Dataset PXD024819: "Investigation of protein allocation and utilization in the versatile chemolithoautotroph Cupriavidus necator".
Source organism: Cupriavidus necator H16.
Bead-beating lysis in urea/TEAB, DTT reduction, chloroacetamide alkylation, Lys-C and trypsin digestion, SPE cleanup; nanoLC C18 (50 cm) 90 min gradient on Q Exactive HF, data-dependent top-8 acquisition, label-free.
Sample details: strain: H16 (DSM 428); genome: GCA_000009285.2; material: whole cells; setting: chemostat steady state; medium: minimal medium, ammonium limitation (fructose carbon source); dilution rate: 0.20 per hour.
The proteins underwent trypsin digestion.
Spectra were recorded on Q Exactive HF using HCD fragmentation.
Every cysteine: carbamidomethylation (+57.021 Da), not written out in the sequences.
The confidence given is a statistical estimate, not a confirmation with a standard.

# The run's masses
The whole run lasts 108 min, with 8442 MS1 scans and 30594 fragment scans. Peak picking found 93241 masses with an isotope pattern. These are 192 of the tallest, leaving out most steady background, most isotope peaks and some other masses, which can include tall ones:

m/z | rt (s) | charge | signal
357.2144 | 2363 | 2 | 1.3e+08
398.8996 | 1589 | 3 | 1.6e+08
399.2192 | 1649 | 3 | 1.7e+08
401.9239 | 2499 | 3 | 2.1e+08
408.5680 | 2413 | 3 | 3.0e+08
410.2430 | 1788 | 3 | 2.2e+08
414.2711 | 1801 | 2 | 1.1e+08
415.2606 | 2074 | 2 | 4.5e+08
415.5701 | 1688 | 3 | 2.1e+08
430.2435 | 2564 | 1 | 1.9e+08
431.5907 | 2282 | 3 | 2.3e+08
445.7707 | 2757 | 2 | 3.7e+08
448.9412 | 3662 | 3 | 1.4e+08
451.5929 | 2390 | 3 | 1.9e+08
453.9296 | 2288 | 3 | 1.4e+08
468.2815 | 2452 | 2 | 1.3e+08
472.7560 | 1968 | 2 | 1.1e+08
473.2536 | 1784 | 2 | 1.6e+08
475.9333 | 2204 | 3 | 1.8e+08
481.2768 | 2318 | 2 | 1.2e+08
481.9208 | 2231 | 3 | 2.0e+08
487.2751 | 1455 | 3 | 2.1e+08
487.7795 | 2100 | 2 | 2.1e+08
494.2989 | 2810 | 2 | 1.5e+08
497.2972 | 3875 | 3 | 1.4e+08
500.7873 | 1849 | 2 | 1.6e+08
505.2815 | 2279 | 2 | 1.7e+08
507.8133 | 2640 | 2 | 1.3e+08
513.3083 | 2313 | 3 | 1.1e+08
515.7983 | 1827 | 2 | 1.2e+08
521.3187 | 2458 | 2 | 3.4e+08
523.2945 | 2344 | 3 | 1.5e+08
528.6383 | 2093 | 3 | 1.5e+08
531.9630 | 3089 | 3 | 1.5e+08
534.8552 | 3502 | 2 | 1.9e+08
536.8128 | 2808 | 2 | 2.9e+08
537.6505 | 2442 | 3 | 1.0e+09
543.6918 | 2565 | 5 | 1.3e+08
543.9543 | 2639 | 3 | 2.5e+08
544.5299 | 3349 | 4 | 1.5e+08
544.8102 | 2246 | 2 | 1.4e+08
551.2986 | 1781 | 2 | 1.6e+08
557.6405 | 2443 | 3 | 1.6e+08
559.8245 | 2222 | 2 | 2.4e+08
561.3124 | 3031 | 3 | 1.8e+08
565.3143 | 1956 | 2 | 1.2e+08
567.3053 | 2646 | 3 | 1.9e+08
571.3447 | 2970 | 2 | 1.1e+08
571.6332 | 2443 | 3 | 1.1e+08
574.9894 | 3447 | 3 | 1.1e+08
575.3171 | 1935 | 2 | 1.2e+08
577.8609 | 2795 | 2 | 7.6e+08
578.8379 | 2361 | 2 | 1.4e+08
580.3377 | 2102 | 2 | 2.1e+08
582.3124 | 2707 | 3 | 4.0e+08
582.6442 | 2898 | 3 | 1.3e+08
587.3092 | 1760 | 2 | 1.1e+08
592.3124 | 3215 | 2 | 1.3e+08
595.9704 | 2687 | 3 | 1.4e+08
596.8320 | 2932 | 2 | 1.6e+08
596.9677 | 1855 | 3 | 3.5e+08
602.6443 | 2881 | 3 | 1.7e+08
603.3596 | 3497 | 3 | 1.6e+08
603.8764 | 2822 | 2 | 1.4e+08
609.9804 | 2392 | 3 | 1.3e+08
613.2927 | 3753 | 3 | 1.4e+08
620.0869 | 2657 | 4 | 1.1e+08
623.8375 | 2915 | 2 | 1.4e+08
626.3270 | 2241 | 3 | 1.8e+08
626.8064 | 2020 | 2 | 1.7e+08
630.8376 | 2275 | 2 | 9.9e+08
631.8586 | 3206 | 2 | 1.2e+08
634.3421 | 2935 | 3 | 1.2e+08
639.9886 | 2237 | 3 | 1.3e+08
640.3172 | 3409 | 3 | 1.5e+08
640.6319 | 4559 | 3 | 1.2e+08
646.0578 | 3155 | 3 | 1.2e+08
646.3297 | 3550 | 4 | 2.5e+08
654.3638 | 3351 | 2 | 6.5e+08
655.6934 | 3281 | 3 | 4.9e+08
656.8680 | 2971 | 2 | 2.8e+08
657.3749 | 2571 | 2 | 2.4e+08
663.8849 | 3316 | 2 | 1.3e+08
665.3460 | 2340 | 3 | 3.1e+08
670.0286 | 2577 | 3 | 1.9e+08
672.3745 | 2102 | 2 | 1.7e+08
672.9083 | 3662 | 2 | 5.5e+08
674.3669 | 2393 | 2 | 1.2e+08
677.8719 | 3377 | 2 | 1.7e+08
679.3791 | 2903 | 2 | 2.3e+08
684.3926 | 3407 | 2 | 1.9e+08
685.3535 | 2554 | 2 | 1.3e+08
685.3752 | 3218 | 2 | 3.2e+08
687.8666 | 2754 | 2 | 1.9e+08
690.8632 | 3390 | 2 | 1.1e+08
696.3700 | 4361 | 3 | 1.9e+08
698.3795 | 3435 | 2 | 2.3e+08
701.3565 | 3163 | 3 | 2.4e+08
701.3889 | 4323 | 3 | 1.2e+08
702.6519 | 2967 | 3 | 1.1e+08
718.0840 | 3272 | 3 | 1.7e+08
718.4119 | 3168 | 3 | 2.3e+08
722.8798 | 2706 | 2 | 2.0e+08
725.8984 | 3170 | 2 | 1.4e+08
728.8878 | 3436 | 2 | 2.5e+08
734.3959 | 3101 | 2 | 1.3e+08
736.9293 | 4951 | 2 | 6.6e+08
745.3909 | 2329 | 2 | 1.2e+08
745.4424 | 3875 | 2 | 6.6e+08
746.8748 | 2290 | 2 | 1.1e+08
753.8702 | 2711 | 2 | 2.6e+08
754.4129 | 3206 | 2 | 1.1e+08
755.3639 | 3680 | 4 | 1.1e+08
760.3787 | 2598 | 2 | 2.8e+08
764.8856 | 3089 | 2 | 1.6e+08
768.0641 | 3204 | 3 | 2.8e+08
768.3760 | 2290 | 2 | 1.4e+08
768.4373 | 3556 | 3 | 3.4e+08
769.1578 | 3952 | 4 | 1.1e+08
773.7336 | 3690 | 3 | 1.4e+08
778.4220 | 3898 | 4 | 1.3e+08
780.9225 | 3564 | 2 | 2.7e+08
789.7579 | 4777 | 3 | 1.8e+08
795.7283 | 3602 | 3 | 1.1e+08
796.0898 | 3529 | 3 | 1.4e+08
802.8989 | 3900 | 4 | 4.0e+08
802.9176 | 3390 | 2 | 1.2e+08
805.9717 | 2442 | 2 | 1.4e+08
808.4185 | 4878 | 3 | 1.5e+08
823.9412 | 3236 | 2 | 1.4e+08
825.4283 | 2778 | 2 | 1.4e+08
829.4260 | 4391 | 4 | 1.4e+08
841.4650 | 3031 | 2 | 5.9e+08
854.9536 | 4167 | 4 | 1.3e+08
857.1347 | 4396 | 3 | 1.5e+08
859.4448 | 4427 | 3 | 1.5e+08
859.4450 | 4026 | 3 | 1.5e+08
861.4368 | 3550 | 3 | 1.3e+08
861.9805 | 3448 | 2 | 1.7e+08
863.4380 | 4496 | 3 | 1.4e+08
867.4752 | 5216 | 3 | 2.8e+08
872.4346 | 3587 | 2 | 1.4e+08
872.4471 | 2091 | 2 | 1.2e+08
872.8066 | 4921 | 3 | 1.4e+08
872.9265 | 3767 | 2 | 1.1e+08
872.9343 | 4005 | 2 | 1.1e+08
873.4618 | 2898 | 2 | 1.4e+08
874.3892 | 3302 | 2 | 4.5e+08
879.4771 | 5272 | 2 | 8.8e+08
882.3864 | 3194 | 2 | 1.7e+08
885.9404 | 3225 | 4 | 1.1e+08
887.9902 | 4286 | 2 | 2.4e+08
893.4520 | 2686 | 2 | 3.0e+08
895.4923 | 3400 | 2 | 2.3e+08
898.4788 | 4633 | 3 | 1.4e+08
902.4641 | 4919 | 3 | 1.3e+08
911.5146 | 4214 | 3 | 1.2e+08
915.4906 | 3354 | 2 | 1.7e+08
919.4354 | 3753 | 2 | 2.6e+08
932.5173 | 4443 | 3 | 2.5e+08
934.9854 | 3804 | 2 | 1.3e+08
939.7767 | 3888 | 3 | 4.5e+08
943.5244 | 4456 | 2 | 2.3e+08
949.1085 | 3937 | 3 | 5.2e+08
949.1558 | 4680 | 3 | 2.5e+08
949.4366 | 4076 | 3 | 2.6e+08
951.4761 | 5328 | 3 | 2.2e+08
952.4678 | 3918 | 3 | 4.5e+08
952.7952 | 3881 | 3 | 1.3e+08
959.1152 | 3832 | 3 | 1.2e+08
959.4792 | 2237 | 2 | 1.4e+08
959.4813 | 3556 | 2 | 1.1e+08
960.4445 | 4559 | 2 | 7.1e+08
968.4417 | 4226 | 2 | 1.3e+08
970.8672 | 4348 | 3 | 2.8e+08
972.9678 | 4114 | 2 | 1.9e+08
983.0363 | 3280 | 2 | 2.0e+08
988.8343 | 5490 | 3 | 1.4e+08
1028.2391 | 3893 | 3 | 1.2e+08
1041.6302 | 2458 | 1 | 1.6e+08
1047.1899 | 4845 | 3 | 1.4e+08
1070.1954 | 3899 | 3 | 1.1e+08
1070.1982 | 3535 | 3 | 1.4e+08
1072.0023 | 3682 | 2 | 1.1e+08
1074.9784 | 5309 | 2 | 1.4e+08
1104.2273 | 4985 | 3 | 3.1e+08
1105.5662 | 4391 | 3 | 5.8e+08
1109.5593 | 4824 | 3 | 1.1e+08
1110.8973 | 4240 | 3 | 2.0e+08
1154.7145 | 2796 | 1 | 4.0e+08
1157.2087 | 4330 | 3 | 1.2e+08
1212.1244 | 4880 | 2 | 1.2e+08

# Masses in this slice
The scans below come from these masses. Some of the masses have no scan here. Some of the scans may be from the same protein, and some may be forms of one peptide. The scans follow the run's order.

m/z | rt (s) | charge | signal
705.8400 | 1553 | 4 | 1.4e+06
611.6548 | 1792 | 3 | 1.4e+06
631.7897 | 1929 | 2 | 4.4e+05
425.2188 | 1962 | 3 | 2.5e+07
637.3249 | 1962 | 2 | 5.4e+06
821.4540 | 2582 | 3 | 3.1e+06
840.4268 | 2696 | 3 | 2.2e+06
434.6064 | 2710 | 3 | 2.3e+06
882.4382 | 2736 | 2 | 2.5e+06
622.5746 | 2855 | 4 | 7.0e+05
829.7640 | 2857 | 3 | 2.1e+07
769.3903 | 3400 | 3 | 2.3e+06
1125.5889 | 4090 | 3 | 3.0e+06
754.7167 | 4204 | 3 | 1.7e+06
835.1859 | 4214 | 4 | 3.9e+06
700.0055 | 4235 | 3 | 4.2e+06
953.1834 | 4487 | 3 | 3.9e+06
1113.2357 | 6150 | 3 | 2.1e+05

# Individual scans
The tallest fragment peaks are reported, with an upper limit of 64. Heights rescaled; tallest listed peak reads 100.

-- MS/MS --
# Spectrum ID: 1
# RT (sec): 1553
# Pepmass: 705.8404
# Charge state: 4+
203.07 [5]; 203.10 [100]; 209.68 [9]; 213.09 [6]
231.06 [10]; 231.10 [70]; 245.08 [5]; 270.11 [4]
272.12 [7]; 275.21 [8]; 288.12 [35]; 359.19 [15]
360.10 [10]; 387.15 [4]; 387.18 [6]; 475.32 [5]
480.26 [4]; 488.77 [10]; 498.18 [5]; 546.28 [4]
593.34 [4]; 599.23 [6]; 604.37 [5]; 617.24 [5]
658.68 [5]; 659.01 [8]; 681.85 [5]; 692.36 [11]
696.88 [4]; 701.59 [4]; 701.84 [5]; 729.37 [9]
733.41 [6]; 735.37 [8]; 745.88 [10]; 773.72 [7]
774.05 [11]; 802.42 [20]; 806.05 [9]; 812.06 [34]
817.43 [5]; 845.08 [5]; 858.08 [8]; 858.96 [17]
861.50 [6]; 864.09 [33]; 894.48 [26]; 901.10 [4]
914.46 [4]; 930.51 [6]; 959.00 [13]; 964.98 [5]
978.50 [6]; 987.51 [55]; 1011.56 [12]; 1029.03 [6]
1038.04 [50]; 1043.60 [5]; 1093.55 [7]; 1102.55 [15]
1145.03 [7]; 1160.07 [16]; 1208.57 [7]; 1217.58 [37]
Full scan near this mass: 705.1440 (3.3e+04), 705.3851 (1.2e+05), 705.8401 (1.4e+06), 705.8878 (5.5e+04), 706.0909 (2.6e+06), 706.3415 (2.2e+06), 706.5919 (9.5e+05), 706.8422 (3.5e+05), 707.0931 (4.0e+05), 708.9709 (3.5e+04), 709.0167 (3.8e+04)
Candidate: no reliable match

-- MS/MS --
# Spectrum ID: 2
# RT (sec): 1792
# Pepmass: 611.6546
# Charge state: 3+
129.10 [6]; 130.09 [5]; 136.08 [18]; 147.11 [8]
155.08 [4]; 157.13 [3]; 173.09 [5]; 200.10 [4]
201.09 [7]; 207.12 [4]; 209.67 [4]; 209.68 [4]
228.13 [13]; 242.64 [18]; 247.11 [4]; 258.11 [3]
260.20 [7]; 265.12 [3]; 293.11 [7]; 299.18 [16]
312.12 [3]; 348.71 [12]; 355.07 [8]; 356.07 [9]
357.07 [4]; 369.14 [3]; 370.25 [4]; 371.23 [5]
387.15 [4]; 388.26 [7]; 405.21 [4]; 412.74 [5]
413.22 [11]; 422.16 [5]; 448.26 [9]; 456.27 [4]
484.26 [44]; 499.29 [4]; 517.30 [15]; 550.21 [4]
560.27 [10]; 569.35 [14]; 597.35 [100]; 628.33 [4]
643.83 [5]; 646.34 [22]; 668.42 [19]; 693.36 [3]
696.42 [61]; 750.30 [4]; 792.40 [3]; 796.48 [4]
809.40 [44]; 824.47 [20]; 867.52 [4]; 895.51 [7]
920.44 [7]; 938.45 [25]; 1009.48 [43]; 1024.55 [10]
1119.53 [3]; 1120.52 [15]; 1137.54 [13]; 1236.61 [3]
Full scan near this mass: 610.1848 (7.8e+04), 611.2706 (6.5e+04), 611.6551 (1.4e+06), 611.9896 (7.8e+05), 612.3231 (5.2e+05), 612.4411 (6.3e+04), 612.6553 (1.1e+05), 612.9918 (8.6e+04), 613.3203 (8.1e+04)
Candidate: RQQALVQAEYEEQLK
Posterior probability: 99%
Competing matches: none close
Source protein: RNB domain-containing ribonuclease (H16_A3163, Q0K6Y3)
Peak labels: y1-H2O = 129.10; y1-NH3 = 130.09; immonium Y = 136.08; y1 = 147.11; int AE-CO = 173.09; int QA = 200.10; int AE = 201.09; b3²⁺ = 207.12; int VQ = 228.13; b4²⁺ = 242.64; int EQ = 258.11; y2 = 260.20; int EY-CO = 265.12; int EY = 293.11; b5²⁺ = 299.18; b6²⁺ = 348.71; int EEQ-H2O = 369.14; y3-H2O = 370.25; y3-NH3 = 371.23; int EEQ = 387.15; y3 = 388.26; y6²⁺ = 405.21; b7²⁺ = 412.74; b3 = 413.22; int EYE = 422.16; b8²⁺ = 448.26; a4 = 456.27; b4 = 484.26; y4-H2O = 499.29; y4 = 517.30; int YEEQ = 550.21; y9-H2O²⁺ = 560.27; a5 = 569.35; b5 = 597.35; y5-H2O = 628.33; y5 = 646.34; a6 = 668.42; b6 = 696.42; a7 = 796.48; y6 = 809.40; b7 = 824.47; a8 = 867.52; b8 = 895.51; y7-H2O = 920.44; y7 = 938.45; y8 = 1009.48; b9 = 1024.55; y9-H2O = 1119.53; y9-NH3 = 1120.52; y9 = 1137.54; y10 = 1236.61

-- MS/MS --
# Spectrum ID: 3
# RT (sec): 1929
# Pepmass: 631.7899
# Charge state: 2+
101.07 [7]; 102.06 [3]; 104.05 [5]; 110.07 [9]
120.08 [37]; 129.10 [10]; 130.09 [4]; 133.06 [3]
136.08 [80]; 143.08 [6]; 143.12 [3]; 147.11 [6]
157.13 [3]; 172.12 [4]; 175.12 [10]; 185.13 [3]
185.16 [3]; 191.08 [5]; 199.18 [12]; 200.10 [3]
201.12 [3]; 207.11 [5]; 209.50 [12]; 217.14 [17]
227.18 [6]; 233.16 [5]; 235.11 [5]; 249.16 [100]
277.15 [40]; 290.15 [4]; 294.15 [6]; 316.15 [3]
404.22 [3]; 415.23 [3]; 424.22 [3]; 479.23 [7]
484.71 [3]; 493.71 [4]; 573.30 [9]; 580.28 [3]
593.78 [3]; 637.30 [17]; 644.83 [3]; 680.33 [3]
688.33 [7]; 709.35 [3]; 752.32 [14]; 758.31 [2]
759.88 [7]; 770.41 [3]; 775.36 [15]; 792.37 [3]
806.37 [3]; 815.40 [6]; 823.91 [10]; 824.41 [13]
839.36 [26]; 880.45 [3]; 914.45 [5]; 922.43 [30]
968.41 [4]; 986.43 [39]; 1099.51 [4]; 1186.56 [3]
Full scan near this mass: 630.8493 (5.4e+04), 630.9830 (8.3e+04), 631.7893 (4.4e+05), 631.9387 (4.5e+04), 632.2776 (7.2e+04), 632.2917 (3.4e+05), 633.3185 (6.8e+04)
Candidate: YLFSDGTGQM[Oxidation]K
Posterior probability: 99%
Competing matches: none close
Source protein: NirD/YgiW/YdeI family stress tolerance protein (H16_B0194, Q0K4S9)
Peak labels: immonium Q = 101.07; immonium M = 104.05; immonium F = 120.08; y1-H2O = 129.10; y1-NH3 = 130.09; immonium Y = 136.08; y1 = 147.11; int FS-CO = 207.11; int FS = 235.11; a2 = 249.16; b2 = 277.15; y2 = 294.15; y4-CH4SO = 415.23; b3 = 424.22; y4 = 479.23; y9-H2O²⁺ = 484.71; y9²⁺ = 493.71; y6-CH4SO = 573.30; y5 = 580.28; y6 = 637.30; y7-CH4SO = 688.33; y7 = 752.32; y8-CH4SO = 775.36; y8 = 839.36; y9-CH4SO = 922.43; y9-H2O = 968.41; y9 = 986.43; y10 = 1099.51

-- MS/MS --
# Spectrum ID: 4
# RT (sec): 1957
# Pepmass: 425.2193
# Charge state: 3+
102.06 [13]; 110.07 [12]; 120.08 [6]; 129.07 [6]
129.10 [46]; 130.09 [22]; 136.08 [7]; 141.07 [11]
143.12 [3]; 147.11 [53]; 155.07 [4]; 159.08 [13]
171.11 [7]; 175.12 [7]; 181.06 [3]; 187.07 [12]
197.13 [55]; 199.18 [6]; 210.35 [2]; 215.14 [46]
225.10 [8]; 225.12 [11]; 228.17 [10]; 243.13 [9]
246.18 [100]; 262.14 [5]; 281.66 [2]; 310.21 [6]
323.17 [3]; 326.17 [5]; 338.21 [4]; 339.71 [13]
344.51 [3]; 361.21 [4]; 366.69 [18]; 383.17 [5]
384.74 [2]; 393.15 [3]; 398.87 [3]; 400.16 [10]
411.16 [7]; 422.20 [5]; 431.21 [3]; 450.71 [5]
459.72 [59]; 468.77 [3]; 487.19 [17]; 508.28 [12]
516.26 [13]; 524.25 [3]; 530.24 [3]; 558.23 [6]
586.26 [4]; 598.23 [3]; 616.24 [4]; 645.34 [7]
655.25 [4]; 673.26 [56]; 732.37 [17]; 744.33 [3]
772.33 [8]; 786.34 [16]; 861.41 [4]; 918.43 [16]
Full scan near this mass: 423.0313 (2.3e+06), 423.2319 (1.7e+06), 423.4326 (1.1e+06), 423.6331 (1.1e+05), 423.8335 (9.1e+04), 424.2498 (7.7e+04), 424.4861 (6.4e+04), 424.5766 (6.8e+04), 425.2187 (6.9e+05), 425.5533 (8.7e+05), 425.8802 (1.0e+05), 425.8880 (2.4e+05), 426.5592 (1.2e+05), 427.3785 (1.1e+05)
Candidate: ELIGESHFDVK
Posterior probability: 99%
Competing matches: none close
Source protein: NirD/YgiW/YdeI family stress tolerance protein (H16_B0194, Q0K4S9)
Peak labels: a1 = 102.06; immonium H = 110.07; immonium F = 120.08; y1-H2O = 129.10; y1-NH3 = 130.09; int IG-CO = 143.12; y1 = 147.11; int GE-CO = 159.08; int IG = 171.11; int GE = 187.07; a2 = 215.14; int SH = 225.10; b2-H2O = 225.12; y2-H2O = 228.17; b2 = 243.13; y2 = 246.18; y5²⁺ = 323.17; b3-H2O = 338.21; y9³⁺ = 344.51; y3 = 361.21; y6²⁺ = 366.69; int HFD = 400.16; int GESH = 411.16; y7-H2O²⁺ = 422.20; y7²⁺ = 431.21; y8-H2O²⁺ = 450.71; y8²⁺ = 459.72; int SHFD = 487.19; y4 = 508.28; y9²⁺ = 516.26; y5 = 645.34; y6 = 732.37; y7 = 861.41; y8 = 918.43

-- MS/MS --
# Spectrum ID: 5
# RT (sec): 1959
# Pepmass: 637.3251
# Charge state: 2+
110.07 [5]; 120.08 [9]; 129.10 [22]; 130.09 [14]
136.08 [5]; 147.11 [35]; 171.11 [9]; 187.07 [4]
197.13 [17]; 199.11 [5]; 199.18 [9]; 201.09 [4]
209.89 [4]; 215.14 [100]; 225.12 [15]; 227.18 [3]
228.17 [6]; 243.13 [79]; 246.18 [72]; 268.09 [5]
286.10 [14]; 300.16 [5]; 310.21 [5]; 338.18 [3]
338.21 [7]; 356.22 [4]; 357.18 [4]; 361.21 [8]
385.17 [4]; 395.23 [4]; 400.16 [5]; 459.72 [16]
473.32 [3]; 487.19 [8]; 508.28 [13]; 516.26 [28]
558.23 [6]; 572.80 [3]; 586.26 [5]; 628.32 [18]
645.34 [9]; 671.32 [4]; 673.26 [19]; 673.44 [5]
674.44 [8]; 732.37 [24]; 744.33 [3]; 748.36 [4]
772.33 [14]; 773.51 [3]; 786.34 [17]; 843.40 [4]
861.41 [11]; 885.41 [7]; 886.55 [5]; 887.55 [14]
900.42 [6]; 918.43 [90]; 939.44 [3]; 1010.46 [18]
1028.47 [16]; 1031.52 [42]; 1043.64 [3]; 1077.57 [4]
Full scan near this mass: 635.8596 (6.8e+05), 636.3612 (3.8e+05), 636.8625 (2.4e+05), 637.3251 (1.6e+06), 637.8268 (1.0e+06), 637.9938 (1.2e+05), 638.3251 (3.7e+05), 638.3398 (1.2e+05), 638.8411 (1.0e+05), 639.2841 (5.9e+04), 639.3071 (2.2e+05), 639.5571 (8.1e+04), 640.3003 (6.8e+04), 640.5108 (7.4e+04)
Same neutral mass as scan 4, at another charge and at about the same time. The peaks in common include that scan's y3, y4, y5, y6, y7, y8, y8²⁺ and y9²⁺.
Candidate: ELIGESHFDVK
Posterior probability: 99%
Competing matches: none close
Source protein: NirD/YgiW/YdeI family stress tolerance protein (H16_B0194, Q0K4S9)
Peak labels: immonium H = 110.07; immonium F = 120.08; y1-H2O = 129.10; y1-NH3 = 130.09; y1 = 147.11; int IG = 171.11; int GE = 187.07; int LI-CO = 199.18; a2 = 215.14; b2-H2O = 225.12; int LI = 227.18; y2-H2O = 228.17; b2 = 243.13; y2 = 246.18; int IGE = 300.16; b3-H2O = 338.21; b3 = 356.22; y3 = 361.21; b4-H2O = 395.23; int HFD = 400.16; y8²⁺ = 459.72; int SHFD = 487.19; y4 = 508.28; y9²⁺ = 516.26; y10²⁺ = 572.80; precursor-H2O²⁺ = 628.32; y5 = 645.34; y6 = 732.37; b7-H2O = 748.36; y7-H2O = 843.40; y7 = 861.41; y8-H2O = 900.42; y8 = 918.43; b9-H2O = 1010.46; b9 = 1028.47; y9 = 1031.52

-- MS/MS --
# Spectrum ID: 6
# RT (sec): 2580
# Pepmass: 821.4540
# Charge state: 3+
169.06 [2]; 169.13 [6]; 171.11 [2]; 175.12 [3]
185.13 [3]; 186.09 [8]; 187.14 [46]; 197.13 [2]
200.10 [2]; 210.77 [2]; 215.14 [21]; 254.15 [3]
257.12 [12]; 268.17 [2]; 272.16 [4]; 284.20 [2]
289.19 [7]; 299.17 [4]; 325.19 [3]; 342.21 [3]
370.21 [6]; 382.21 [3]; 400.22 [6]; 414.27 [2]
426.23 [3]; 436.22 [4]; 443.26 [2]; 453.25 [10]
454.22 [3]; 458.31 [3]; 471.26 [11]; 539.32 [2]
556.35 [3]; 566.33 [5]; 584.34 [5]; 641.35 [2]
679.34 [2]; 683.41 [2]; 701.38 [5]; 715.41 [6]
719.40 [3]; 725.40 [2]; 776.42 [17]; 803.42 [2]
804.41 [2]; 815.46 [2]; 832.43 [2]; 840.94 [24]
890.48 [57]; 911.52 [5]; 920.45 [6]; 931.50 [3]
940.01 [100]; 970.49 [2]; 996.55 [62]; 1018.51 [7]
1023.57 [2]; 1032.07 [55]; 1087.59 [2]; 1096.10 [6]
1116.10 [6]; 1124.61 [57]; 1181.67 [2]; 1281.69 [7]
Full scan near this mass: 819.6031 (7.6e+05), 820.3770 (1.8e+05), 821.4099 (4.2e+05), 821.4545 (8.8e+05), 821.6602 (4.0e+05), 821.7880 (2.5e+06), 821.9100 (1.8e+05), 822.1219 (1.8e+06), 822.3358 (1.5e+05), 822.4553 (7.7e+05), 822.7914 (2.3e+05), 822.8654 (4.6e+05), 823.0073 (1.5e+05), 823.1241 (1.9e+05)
Candidate: TLGQAIVVENRPGAGGNIGAELVAR
Posterior probability: 99%
Competing matches: none close
Source protein: Putative NagM-like protein (nagM1, Q7WWT9)
Peak labels: int LG = 171.11; y1 = 175.12; int AI = 185.13; int GQ = 186.09; a2 = 187.14; b2-H2O = 197.13; int QA = 200.10; b2 = 215.14; b3-H2O = 254.15; int GQA = 257.12; b3 = 272.16; int AIV = 284.20; int LGQ = 299.17; int LGQA = 370.21; b4-H2O = 382.21; b4 = 400.22; a5 = 443.26; b5-H2O = 453.25; b5-NH3 = 454.22; y4 = 458.31; b5 = 471.26; a6 = 556.35; b6-H2O = 566.33; b6 = 584.34; y14²⁺ = 641.35; b7 = 683.41; y7 = 715.41; y15²⁺ = 719.40; y16²⁺ = 776.42; precursor-H2O³⁺ = 815.46; y17-NH3²⁺ = 832.43; y17²⁺ = 840.94; y18²⁺ = 890.48; b9 = 911.52; y19-NH3²⁺ = 931.50; y19²⁺ = 940.01; y20²⁺ = 996.55; y21-NH3²⁺ = 1023.57; y21²⁺ = 1032.07; y22-NH3²⁺ = 1087.59; y22²⁺ = 1096.10; y23-NH3²⁺ = 1116.10; y23²⁺ = 1124.61; b11 = 1181.67; y14 = 1281.69

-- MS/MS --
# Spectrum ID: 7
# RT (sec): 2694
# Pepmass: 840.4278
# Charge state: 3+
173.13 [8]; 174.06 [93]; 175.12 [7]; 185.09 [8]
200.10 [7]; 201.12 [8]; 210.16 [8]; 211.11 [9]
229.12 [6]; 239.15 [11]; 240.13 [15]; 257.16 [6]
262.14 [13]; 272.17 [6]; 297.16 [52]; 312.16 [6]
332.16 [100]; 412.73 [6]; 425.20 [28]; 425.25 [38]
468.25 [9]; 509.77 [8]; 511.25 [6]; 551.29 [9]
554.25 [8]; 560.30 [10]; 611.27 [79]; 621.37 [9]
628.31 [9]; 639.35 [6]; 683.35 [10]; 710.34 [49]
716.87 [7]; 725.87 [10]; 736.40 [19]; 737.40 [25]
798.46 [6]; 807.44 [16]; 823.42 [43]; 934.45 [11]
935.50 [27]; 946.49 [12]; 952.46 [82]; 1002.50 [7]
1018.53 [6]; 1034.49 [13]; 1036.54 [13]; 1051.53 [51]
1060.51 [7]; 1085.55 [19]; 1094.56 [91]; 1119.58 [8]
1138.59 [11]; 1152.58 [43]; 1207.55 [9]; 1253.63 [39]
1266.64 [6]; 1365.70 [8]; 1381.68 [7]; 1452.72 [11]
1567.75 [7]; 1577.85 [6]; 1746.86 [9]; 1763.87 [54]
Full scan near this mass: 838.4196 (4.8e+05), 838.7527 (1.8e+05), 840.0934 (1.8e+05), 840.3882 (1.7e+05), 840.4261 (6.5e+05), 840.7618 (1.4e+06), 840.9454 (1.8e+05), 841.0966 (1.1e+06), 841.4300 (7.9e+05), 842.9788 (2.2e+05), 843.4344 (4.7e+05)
Candidate: LW[Dioxidation]PAQKPVDAQTTVELVGEYDK
Posterior probability: 90%
Competing matches: none close
Source protein: NirD/YgiW/YdeI family stress tolerance protein (H16_B0194, Q0K4S9)
Peak labels: int TV-CO = 173.13; int AQ = 200.10; int TV = 201.12; int VE-H2O = 211.11; int VE = 229.12; int QK = 257.16; y2 = 262.14; int PAQ = 297.16; int PVD = 312.16; b2 = 332.16; y3 = 425.20; int PAQK = 425.25; b8-NH3²⁺ = 468.25; int PVDAQ = 511.25; y4 = 554.25; y5 = 611.27; int PAQKPV = 621.37; b5 = 628.31; y6 = 710.34; b13-H2O²⁺ = 725.87; y7 = 823.42; y8-H2O = 934.45; b8-NH3 = 935.50; y17²⁺ = 946.49; y8 = 952.46; y9 = 1051.53; y20-H2O²⁺ = 1085.55; y20²⁺ = 1094.56; b10 = 1138.59; y10 = 1152.58; y11 = 1253.63; b11 = 1266.64; y12 = 1381.68; y13 = 1452.72; y14 = 1567.75; y16-NH3 = 1746.86; y16 = 1763.87

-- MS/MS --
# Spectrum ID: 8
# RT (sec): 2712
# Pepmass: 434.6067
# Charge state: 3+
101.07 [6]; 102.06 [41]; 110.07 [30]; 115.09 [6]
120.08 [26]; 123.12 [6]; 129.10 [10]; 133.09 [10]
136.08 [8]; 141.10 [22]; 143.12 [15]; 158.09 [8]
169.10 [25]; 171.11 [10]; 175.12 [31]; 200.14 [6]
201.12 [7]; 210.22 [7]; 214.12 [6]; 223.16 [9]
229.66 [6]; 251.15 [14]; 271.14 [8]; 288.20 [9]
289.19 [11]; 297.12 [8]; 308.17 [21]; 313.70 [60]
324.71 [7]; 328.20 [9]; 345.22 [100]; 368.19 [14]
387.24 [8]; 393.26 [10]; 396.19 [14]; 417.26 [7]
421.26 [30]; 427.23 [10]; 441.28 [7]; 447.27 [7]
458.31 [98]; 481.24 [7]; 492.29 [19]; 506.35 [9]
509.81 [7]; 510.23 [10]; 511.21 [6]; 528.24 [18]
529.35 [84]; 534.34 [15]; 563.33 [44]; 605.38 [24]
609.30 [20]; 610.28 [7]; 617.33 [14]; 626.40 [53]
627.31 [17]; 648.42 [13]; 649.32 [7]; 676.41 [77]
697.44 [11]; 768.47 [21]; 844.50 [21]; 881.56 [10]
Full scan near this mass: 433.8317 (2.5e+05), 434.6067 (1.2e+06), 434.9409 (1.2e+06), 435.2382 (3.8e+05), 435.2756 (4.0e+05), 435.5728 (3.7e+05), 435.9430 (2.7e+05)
Candidate: IGIHIAAPALGIR
Posterior probability: 99%
Competing matches: none close
Source protein: RNB domain-containing ribonuclease (H16_A3163, Q0K6Y3)
Peak labels: immonium H = 110.07; int AP-CO = 141.10; a2 = 143.12; y1-NH3 = 158.09; int AP = 169.10; b2 = 171.11; y1 = 175.12; int IH-CO = 223.16; y4²⁺ = 229.66; int IH = 251.15; y2 = 288.20; int GIH = 308.17; y6²⁺ = 313.70; y3-NH3 = 328.20; y3 = 345.22; b8²⁺ = 387.24; a4 = 393.26; b4 = 421.26; y9²⁺ = 441.28; y4 = 458.31; a5 = 506.35; y10²⁺ = 509.81; y5 = 529.35; b5 = 534.34; b6 = 605.38; y6 = 626.40; a7 = 648.42; b7 = 676.41; y7 = 697.44; y8 = 768.47; b9 = 844.50; y9 = 881.56

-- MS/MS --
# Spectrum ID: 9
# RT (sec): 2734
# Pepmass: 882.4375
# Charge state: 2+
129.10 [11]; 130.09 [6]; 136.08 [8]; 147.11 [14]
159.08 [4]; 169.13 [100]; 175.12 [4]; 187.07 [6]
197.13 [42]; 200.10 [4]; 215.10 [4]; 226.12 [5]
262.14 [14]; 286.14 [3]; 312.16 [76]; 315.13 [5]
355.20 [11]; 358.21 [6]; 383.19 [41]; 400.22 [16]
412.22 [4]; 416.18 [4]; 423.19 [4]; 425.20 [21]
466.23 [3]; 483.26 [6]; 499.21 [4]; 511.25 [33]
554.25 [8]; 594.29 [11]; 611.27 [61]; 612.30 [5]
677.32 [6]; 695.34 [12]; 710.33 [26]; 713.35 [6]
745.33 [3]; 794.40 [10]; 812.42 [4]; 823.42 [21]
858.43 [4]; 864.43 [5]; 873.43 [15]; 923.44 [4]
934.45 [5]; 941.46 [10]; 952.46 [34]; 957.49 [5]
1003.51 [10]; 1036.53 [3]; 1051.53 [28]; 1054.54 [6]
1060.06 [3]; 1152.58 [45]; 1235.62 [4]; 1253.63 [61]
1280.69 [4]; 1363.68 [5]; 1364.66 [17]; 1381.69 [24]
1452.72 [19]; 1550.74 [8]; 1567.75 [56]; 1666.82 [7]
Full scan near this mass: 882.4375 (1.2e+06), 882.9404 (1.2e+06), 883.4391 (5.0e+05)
Relative to scan 7, the neutral mass is about 755.40 Da lighter. The peaks in common include that scan's y7, y8, y9, y10, y11, y12, y13 and y14. Shifted by that mass: that scan's b10 to 383.19 (b4 here).
Candidate: PVDAQTTVELVGEYDK
Posterior probability: 99%
Competing matches: none close
Source protein: NirD/YgiW/YdeI family stress tolerance protein (H16_B0194, Q0K4S9)
Peak labels: y1-H2O = 129.10; y1-NH3 = 130.09; immonium Y = 136.08; y1 = 147.11; int DA-CO = 159.08; a2 = 169.13; int DA = 187.07; b2 = 197.13; int AQ = 200.10; int VD = 215.10; y2 = 262.14; int VDA = 286.14; b3 = 312.16; int DAQ = 315.13; a4 = 355.20; b4 = 383.19; int DAQT = 416.18; y3 = 425.20; a5 = 483.26; b5 = 511.25; y4 = 554.25; b6-H2O = 594.29; y5 = 611.27; b6 = 612.30; b7-H2O = 695.34; y6 = 710.33; b7 = 713.35; b8-H2O = 794.40; b8 = 812.42; y7 = 823.42; precursor-H2O²⁺ = 873.43; b9-H2O = 923.44; y8-H2O = 934.45; b9 = 941.46; y8 = 952.46; b10-H2O = 1036.53; y9 = 1051.53; b10 = 1054.54; y10 = 1152.58; y11-H2O = 1235.62; y11 = 1253.63; y12-H2O = 1363.68; y12-NH3 = 1364.66; y12 = 1381.69; y13 = 1452.72; y14-NH3 = 1550.74; y14 = 1567.75; y15 = 1666.82

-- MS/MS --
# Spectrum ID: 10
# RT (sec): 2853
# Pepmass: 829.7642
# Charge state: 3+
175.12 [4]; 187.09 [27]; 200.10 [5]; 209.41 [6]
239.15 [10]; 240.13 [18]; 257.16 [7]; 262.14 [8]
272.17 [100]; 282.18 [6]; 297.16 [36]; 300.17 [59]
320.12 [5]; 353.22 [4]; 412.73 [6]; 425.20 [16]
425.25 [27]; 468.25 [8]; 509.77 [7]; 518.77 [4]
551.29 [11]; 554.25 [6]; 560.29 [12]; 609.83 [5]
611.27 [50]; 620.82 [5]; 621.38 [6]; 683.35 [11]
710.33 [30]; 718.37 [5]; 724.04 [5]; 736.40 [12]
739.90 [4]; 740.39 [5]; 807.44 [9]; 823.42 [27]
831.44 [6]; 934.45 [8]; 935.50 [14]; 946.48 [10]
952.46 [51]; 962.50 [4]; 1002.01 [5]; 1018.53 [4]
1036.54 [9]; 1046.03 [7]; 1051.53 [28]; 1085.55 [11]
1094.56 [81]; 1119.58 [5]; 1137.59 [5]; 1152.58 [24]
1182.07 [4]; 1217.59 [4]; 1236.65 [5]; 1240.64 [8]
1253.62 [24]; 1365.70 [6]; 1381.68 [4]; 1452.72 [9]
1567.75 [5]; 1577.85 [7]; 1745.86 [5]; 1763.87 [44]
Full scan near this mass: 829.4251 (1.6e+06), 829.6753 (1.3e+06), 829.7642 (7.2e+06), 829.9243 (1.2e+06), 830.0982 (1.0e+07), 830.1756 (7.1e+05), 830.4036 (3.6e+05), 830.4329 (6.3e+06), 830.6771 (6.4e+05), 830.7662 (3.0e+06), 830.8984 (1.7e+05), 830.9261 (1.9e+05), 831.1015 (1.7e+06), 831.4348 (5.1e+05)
Against scan 7, this peptide measures about 31.99 Da lighter. Recurring here: scan 7's y10, y11, y12, y13, y14, y16, y17²⁺ and y20²⁺. Moved by the same mass: that scan's b2 to 300.17.
Candidate: LWPAQKPVDAQTTVELVGEYDK
Posterior probability: 99%
Competing matches: none close
Source protein: NirD/YgiW/YdeI family stress tolerance protein (H16_B0194, Q0K4S9)
Peak labels: int AQ = 200.10; int QK = 257.16; y2 = 262.14; a2 = 272.17; int PAQ = 297.16; b2 = 300.17; y3 = 425.20; int PAQK = 425.25; b9-NH3²⁺ = 509.77; y4 = 554.25; y5 = 611.27; int PAQKPV = 621.38; y6 = 710.33; y7 = 823.42; y8-H2O = 934.45; y17²⁺ = 946.48; y8 = 952.46; y18-NH3²⁺ = 1002.01; b9-NH3 = 1018.53; y19²⁺ = 1046.03; y9 = 1051.53; y20-H2O²⁺ = 1085.55; y20²⁺ = 1094.56; y10 = 1152.58; y11 = 1253.62; y12 = 1381.68; y13 = 1452.72; y14 = 1567.75; y16-H2O = 1745.86; y16 = 1763.87

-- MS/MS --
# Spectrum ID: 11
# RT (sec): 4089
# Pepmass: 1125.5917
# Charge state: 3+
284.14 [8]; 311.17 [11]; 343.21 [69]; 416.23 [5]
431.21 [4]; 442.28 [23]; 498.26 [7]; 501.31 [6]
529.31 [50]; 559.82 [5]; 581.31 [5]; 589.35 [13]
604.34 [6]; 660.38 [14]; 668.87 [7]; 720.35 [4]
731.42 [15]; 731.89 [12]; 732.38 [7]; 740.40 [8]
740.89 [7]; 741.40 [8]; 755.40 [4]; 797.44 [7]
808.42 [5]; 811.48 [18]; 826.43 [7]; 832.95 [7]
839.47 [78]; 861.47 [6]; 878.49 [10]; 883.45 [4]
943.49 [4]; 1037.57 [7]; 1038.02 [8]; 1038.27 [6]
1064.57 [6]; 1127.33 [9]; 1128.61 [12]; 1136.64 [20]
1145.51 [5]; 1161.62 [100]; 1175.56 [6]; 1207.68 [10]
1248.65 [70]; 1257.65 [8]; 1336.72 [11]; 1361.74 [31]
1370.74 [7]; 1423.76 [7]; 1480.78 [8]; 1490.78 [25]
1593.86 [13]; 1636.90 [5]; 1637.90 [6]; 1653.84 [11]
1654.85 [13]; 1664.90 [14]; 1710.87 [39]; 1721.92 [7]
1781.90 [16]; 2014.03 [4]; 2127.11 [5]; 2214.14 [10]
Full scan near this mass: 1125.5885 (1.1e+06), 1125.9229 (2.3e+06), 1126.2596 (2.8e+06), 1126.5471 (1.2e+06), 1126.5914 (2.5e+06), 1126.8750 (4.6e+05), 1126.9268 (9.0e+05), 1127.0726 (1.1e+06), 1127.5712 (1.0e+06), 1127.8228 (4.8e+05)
Candidate: RSTALPNVPTVAESGLAGYELSPWFAAFVPAR
Posterior probability: 99%
Competing matches: none close
Source protein: Putative NagM-like protein (nagM1, Q7WWT9)
Peak labels: int PW = 284.14; int PNV = 311.17; y3 = 343.21; b4 = 416.23; int PWF = 431.21; y4 = 442.28; int PTVAE = 498.26; a5 = 501.31; b5 = 529.31; b11-H2O²⁺ = 559.82; y10²⁺ = 581.31; y5 = 589.35; b12²⁺ = 604.34; y6 = 660.38; b13²⁺ = 668.87; int PWFAAF = 720.35; y7 = 731.42; b15-H2O²⁺ = 731.89; b15-NH3²⁺ = 732.38; b7 = 740.40; b15²⁺ = 740.89; b15²⁺+i = 741.40; b16²⁺ = 797.44; a8 = 811.48; b17²⁺ = 832.95; b8 = 839.47; b18²⁺ = 861.47; y8 = 878.49; b10 = 1037.57; y9 = 1064.57; b11 = 1136.64; y10 = 1161.62; b12 = 1207.68; y11 = 1248.65; b13 = 1336.72; y12 = 1361.74; b14 = 1423.76; b15 = 1480.78; y13 = 1490.78; b16 = 1593.86; a17 = 1636.90; a17+i = 1637.90; y14 = 1653.84; y14+i = 1654.85; b17 = 1664.90; y15 = 1710.87; b18 = 1721.92; y16 = 1781.90; b20 = 2014.03; b21 = 2127.11; b22 = 2214.14

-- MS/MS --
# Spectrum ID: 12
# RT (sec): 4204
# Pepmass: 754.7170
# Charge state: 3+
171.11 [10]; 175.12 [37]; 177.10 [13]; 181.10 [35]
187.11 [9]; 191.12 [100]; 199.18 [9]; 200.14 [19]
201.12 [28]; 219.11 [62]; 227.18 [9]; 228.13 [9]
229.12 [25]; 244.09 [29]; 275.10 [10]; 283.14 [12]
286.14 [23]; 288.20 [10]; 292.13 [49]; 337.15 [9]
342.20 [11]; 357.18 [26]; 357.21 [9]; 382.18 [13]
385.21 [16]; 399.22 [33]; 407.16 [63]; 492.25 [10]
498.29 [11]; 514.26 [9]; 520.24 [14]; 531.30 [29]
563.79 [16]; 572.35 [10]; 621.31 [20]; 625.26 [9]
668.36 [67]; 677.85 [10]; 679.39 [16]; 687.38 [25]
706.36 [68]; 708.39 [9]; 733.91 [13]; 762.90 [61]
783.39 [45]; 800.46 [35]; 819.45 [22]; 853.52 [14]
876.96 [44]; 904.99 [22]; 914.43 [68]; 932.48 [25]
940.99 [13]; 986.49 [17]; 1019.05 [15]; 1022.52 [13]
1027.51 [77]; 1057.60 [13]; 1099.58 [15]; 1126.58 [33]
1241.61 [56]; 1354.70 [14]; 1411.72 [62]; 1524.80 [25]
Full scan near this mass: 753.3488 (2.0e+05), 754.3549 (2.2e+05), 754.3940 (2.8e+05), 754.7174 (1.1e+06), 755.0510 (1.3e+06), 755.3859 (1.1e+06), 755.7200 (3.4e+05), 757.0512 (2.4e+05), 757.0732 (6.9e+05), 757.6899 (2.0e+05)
Candidate: AFYQDILGLDVLMDHGWIR
Posterior probability: 99%
Competing matches: none close
Source protein: Glyoxalase (H16_A0274, Q0KEZ6)
Peak labels: int LG = 171.11; y1 = 175.12; a2 = 191.12; int IL-CO = 199.18; b2 = 219.11; int IL = 227.18; int QD = 244.09; int GLD = 286.14; y2 = 288.20; int YQ = 292.13; int DIL = 342.20; b3 = 382.18; int GLDV = 385.21; int DILG = 399.22; int YQD = 407.16; y8²⁺ = 514.26; int YQDI = 520.24; y4 = 531.30; y9²⁺ = 563.79; y10²⁺ = 621.31; b5 = 625.26; y5 = 668.36; y11²⁺ = 677.85; y12²⁺ = 706.36; y13²⁺ = 762.90; y6 = 783.39; y14²⁺ = 819.45; y15²⁺ = 876.96; y7 = 914.43; y16-NH3²⁺ = 932.48; y16²⁺ = 940.99; y17²⁺ = 1022.52; y8 = 1027.51; y9 = 1126.58; y10 = 1241.61; y11 = 1354.70; y12 = 1411.72; y13 = 1524.80
Likely co-fragmented peptide: LDQWQFADVTGSLIDQLGVR (3+, m/z 754.39): b2 = 229.12; b3 = 357.18; y5 = 572.35; y6 = 687.38; y7 = 800.46; y10 = 1057.60

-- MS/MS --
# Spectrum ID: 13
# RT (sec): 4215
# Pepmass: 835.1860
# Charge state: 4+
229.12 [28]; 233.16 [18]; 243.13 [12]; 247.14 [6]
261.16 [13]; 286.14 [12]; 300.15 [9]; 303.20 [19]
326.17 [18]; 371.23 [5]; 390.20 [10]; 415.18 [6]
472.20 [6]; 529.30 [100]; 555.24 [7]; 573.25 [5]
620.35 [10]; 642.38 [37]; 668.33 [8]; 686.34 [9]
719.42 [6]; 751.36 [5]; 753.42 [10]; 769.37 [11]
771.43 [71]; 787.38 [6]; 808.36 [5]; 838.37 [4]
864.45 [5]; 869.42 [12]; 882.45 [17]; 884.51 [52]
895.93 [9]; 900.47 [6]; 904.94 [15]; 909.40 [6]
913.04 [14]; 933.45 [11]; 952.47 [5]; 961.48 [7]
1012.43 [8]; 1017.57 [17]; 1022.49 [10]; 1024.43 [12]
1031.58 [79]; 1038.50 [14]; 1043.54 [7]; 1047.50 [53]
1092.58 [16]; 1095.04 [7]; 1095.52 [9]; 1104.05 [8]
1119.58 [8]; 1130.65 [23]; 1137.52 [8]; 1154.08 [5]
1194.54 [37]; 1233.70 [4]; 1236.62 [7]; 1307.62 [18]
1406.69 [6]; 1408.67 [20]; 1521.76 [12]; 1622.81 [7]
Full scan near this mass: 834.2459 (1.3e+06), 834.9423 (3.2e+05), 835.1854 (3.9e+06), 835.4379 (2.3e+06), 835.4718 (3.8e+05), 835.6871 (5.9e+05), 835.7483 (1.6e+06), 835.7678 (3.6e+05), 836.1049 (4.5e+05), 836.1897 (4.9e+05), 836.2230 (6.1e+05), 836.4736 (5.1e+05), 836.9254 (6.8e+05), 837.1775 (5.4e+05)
Candidate: VEADGTLTIGITDHAQDALGDIVFLELPEVGK as its M+1 isotope
Posterior probability: 99%
Competing matches: none close
Source protein: Glycine cleavage system H protein (gcvH, Q0K5P4)
Peak labels: b2 = 229.12; int FL-CO = 233.16; int LE = 243.13; int VF = 247.14; int FL = 261.16; int LGD = 286.14; b3 = 300.15; y3 = 303.20; int PEV = 326.17; int FLE = 390.20; b4 = 415.18; b5 = 472.20; y5 = 529.30; b6-H2O = 555.24; b6 = 573.25; y6 = 642.38; b7-H2O = 668.33; b7 = 686.34; y7-H2O = 753.42; b8-H2O = 769.37; y7 = 771.43; b8 = 787.38; b17²⁺ = 869.42; b9-H2O = 882.45; y8 = 884.51; b18-H2O²⁺ = 895.93; b9 = 900.47; b18²⁺ = 904.94; b19-H2O²⁺ = 952.47; b19²⁺ = 961.48; y9 = 1031.58; b21-H2O²⁺ = 1038.50; b21²⁺ = 1047.50; b22-H2O²⁺ = 1095.04; b22-NH3²⁺ = 1095.52; b22²⁺ = 1104.05; y10 = 1130.65; b16 = 1622.81

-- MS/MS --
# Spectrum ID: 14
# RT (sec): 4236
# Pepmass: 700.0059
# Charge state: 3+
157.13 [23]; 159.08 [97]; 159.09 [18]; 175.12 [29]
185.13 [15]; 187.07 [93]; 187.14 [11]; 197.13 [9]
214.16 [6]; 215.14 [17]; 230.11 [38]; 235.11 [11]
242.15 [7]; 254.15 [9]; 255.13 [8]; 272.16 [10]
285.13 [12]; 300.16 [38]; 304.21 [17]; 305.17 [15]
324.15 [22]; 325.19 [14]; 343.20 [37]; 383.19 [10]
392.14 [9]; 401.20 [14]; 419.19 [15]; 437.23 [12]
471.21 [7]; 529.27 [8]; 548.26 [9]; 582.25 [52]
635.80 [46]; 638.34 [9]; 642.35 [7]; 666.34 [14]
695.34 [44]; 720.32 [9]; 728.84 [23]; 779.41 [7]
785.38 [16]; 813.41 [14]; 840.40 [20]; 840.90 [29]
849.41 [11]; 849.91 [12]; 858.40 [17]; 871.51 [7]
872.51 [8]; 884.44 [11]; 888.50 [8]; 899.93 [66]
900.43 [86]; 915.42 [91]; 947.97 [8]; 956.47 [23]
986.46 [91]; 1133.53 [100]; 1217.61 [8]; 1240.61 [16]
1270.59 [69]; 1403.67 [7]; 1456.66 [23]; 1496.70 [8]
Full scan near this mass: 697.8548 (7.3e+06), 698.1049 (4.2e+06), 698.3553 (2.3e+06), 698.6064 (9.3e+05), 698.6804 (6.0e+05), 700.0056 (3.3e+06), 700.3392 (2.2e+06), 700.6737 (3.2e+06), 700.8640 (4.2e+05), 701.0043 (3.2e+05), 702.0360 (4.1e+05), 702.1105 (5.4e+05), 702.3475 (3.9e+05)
Candidate: DALTQLWHFAGYLYDER
Posterior probability: 99%
Competing matches: none close
Source protein: RNB domain-containing ribonuclease (H16_A3163, Q0K6Y3)
Peak labels: int AL-CO = 157.13; a2 = 159.08; immonium W = 159.09; y1 = 175.12; int AL = 185.13; b2 = 187.07; int LT-CO = 187.14; int LT-H2O = 197.13; int QL-CO = 214.16; int LT = 215.14; int TQ = 230.11; int QL = 242.15; a3 = 272.16; int HF = 285.13; b3 = 300.16; int WH = 324.15; int LTQ-H2O = 325.19; int LTQ = 343.20; b4-H2O = 383.19; b4 = 401.20; y3 = 419.19; int LWH = 437.23; int WHF = 471.21; y4 = 582.25; y10²⁺ = 635.80; b6 = 642.35; y5 = 695.34; y11-NH3²⁺ = 720.32; y11²⁺ = 728.84; y12²⁺ = 785.38; y13-NH3²⁺ = 840.90; y13²⁺ = 849.41; y13²⁺+i = 849.91; y6 = 858.40; y14²⁺ = 899.93; y14²⁺+i = 900.43; y7 = 915.42; y15²⁺ = 956.47; y8 = 986.46; y9 = 1133.53; b11 = 1240.61; y10 = 1270.59; b12 = 1403.67; y11 = 1456.66

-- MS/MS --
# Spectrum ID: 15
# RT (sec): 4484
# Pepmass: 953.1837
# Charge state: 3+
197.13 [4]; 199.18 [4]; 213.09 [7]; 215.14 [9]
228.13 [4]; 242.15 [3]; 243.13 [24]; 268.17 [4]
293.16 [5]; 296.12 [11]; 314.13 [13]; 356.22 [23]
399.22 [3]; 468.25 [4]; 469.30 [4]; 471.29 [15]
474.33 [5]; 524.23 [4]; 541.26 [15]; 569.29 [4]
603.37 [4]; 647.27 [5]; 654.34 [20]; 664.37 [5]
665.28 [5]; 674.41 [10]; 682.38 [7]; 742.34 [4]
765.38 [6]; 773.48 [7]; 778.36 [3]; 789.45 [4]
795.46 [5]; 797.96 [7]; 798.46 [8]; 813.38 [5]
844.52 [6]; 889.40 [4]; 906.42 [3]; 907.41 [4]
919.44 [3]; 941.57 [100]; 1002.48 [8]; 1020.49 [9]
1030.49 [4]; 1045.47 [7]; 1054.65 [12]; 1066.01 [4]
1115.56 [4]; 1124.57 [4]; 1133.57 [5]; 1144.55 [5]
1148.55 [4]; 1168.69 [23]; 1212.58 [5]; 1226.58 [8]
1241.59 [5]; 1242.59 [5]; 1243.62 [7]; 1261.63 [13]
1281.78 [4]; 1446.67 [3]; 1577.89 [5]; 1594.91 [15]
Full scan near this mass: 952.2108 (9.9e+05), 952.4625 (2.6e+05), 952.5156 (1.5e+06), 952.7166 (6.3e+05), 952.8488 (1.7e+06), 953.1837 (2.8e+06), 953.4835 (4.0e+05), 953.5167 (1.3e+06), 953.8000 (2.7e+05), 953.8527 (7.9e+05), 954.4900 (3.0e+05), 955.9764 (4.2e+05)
Candidate: LELIGDDYTLQPDTLNLPAVAETLIK as its M+2 isotope
Posterior probability: 99%
Competing matches: none close
Source protein: Thiazole synthase (thiG, Q0KF31)
Peak labels: int PD = 213.09; a2 = 215.14; int LN = 228.13; int LQ = 242.15; b2 = 243.13; int PAV = 268.17; int PDT-H2O = 296.12; int PDT = 314.13; b3 = 356.22; int LIGD = 399.22; int PAVAE = 468.25; b4 = 469.30; y9²⁺ = 471.29; y4 = 474.33; int PDTLN = 541.26; int PAVAET = 569.29; y5 = 603.37; int PDTLNL = 654.34; y6 = 674.41; y7 = 773.48; y15-NH3²⁺ = 789.45; y15²⁺ = 797.96; y15²⁺+i = 798.46; y8 = 844.52; b8 = 919.44; y9 = 941.57; b9-H2O = 1002.48; b9 = 1020.49; y10 = 1054.65; b10-H2O = 1115.56; b10 = 1133.57; y11 = 1168.69; b11-H2O = 1243.62; b11 = 1261.63; y12 = 1281.78; y15-NH3 = 1577.89; y15 = 1594.91

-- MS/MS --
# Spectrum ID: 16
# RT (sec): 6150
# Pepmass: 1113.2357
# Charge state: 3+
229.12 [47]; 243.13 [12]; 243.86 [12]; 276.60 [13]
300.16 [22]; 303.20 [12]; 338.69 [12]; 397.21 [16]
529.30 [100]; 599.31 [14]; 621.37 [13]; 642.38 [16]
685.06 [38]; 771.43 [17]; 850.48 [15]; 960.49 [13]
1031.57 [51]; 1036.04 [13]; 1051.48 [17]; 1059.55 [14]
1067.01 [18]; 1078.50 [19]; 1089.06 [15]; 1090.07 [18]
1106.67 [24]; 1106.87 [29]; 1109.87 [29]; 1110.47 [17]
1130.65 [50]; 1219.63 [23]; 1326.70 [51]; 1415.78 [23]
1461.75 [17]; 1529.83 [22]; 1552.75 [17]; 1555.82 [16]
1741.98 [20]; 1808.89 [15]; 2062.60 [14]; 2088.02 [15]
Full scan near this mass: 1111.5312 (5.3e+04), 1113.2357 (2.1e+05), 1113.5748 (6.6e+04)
Candidate: VEADGTLTIGITDHAQ[Deamidated]DALGDIVFLELPEVGK
Posterior probability: 90%
Competing matches: none close
Source protein: Glycine cleavage system H protein (gcvH, Q0K5P4)
Peak labels: b2 = 229.12; int LE = 243.13; b3 = 300.16; y3 = 303.20; y5 = 529.30; y6 = 642.38; y7 = 771.43; y9 = 1031.57; y10 = 1130.65; y23²⁺ = 1219.63; y25²⁺ = 1326.70; y13 = 1415.78

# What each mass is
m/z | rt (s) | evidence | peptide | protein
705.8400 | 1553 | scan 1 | unlabelled | -
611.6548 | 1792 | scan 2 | RQQALVQAEYEEQLK | RNB domain-containing ribonuclease (Q0K6Y3)
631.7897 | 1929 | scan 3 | YLFSDGTGQM[Oxidation]K | NirD/YgiW/YdeI family stress tolerance protein (Q0K4S9)
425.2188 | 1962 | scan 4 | ELIGESHFDVK | NirD/YgiW/YdeI family stress tolerance protein (Q0K4S9)
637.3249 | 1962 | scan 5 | ELIGESHFDVK | NirD/YgiW/YdeI family stress tolerance protein (Q0K4S9)
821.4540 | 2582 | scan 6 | TLGQAIVVENRPGAGGNIGAELVAR | nagM1
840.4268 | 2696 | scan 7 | LW[Dioxidation]PAQKPVDAQTTVELVGEYDK | NirD/YgiW/YdeI family stress tolerance protein (Q0K4S9)
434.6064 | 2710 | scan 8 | IGIHIAAPALGIR | RNB domain-containing ribonuclease (Q0K6Y3)
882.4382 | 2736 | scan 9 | PVDAQTTVELVGEYDK | NirD/YgiW/YdeI family stress tolerance protein (Q0K4S9)
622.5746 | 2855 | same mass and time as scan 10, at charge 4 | LWPAQKPVDAQTTVELVGEYDK | NirD/YgiW/YdeI family stress tolerance protein (Q0K4S9)
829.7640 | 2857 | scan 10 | LWPAQKPVDAQTTVELVGEYDK | NirD/YgiW/YdeI family stress tolerance protein (Q0K4S9)
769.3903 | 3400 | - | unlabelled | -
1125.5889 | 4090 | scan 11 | RSTALPNVPTVAESGLAGYELSPWFAAFVPAR | nagM1
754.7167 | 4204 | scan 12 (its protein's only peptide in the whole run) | AFYQDILGLDVLMDHGWIR | Glyoxalase (Q0KEZ6) (rests on one peptide)
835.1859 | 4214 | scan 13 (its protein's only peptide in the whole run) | VEADGTLTIGITDHAQDALGDIVFLELPEVGK as its M+1 isotope | gcvH (rests on one peptide)
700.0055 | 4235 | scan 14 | DALTQLWHFAGYLYDER | RNB domain-containing ribonuclease (Q0K6Y3)
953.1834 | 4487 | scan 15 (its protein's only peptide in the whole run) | LELIGDDYTLQPDTLNLPAVAETLIK as its M+2 isotope | thiG (rests on one peptide)
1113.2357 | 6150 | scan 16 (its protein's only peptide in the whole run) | VEADGTLTIGITDHAQ[Deamidated]DALGDIVFLELPEVGK | gcvH (rests on one peptide)

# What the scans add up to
- Scans 2, 8 and 14: 3 peptides of RNB domain-containing ribonuclease (H16_A3163, Q0K6Y3). These scans cover residues 138-152, 270-282 and 381-397 of its 700 residues.
- Scans 3, 4, 5, 7, 9 and 10: 4 peptides of NirD/YgiW/YdeI family stress tolerance protein (H16_B0194, Q0K4S9). These scans cover residues 64-74 and 81-113 of its 118 residues.
- Scans 6 and 11: 2 peptides of Putative NagM-like protein (nagM1, Q7WWT9). These scans cover residues 71-95 and 242-273 of its 337 residues.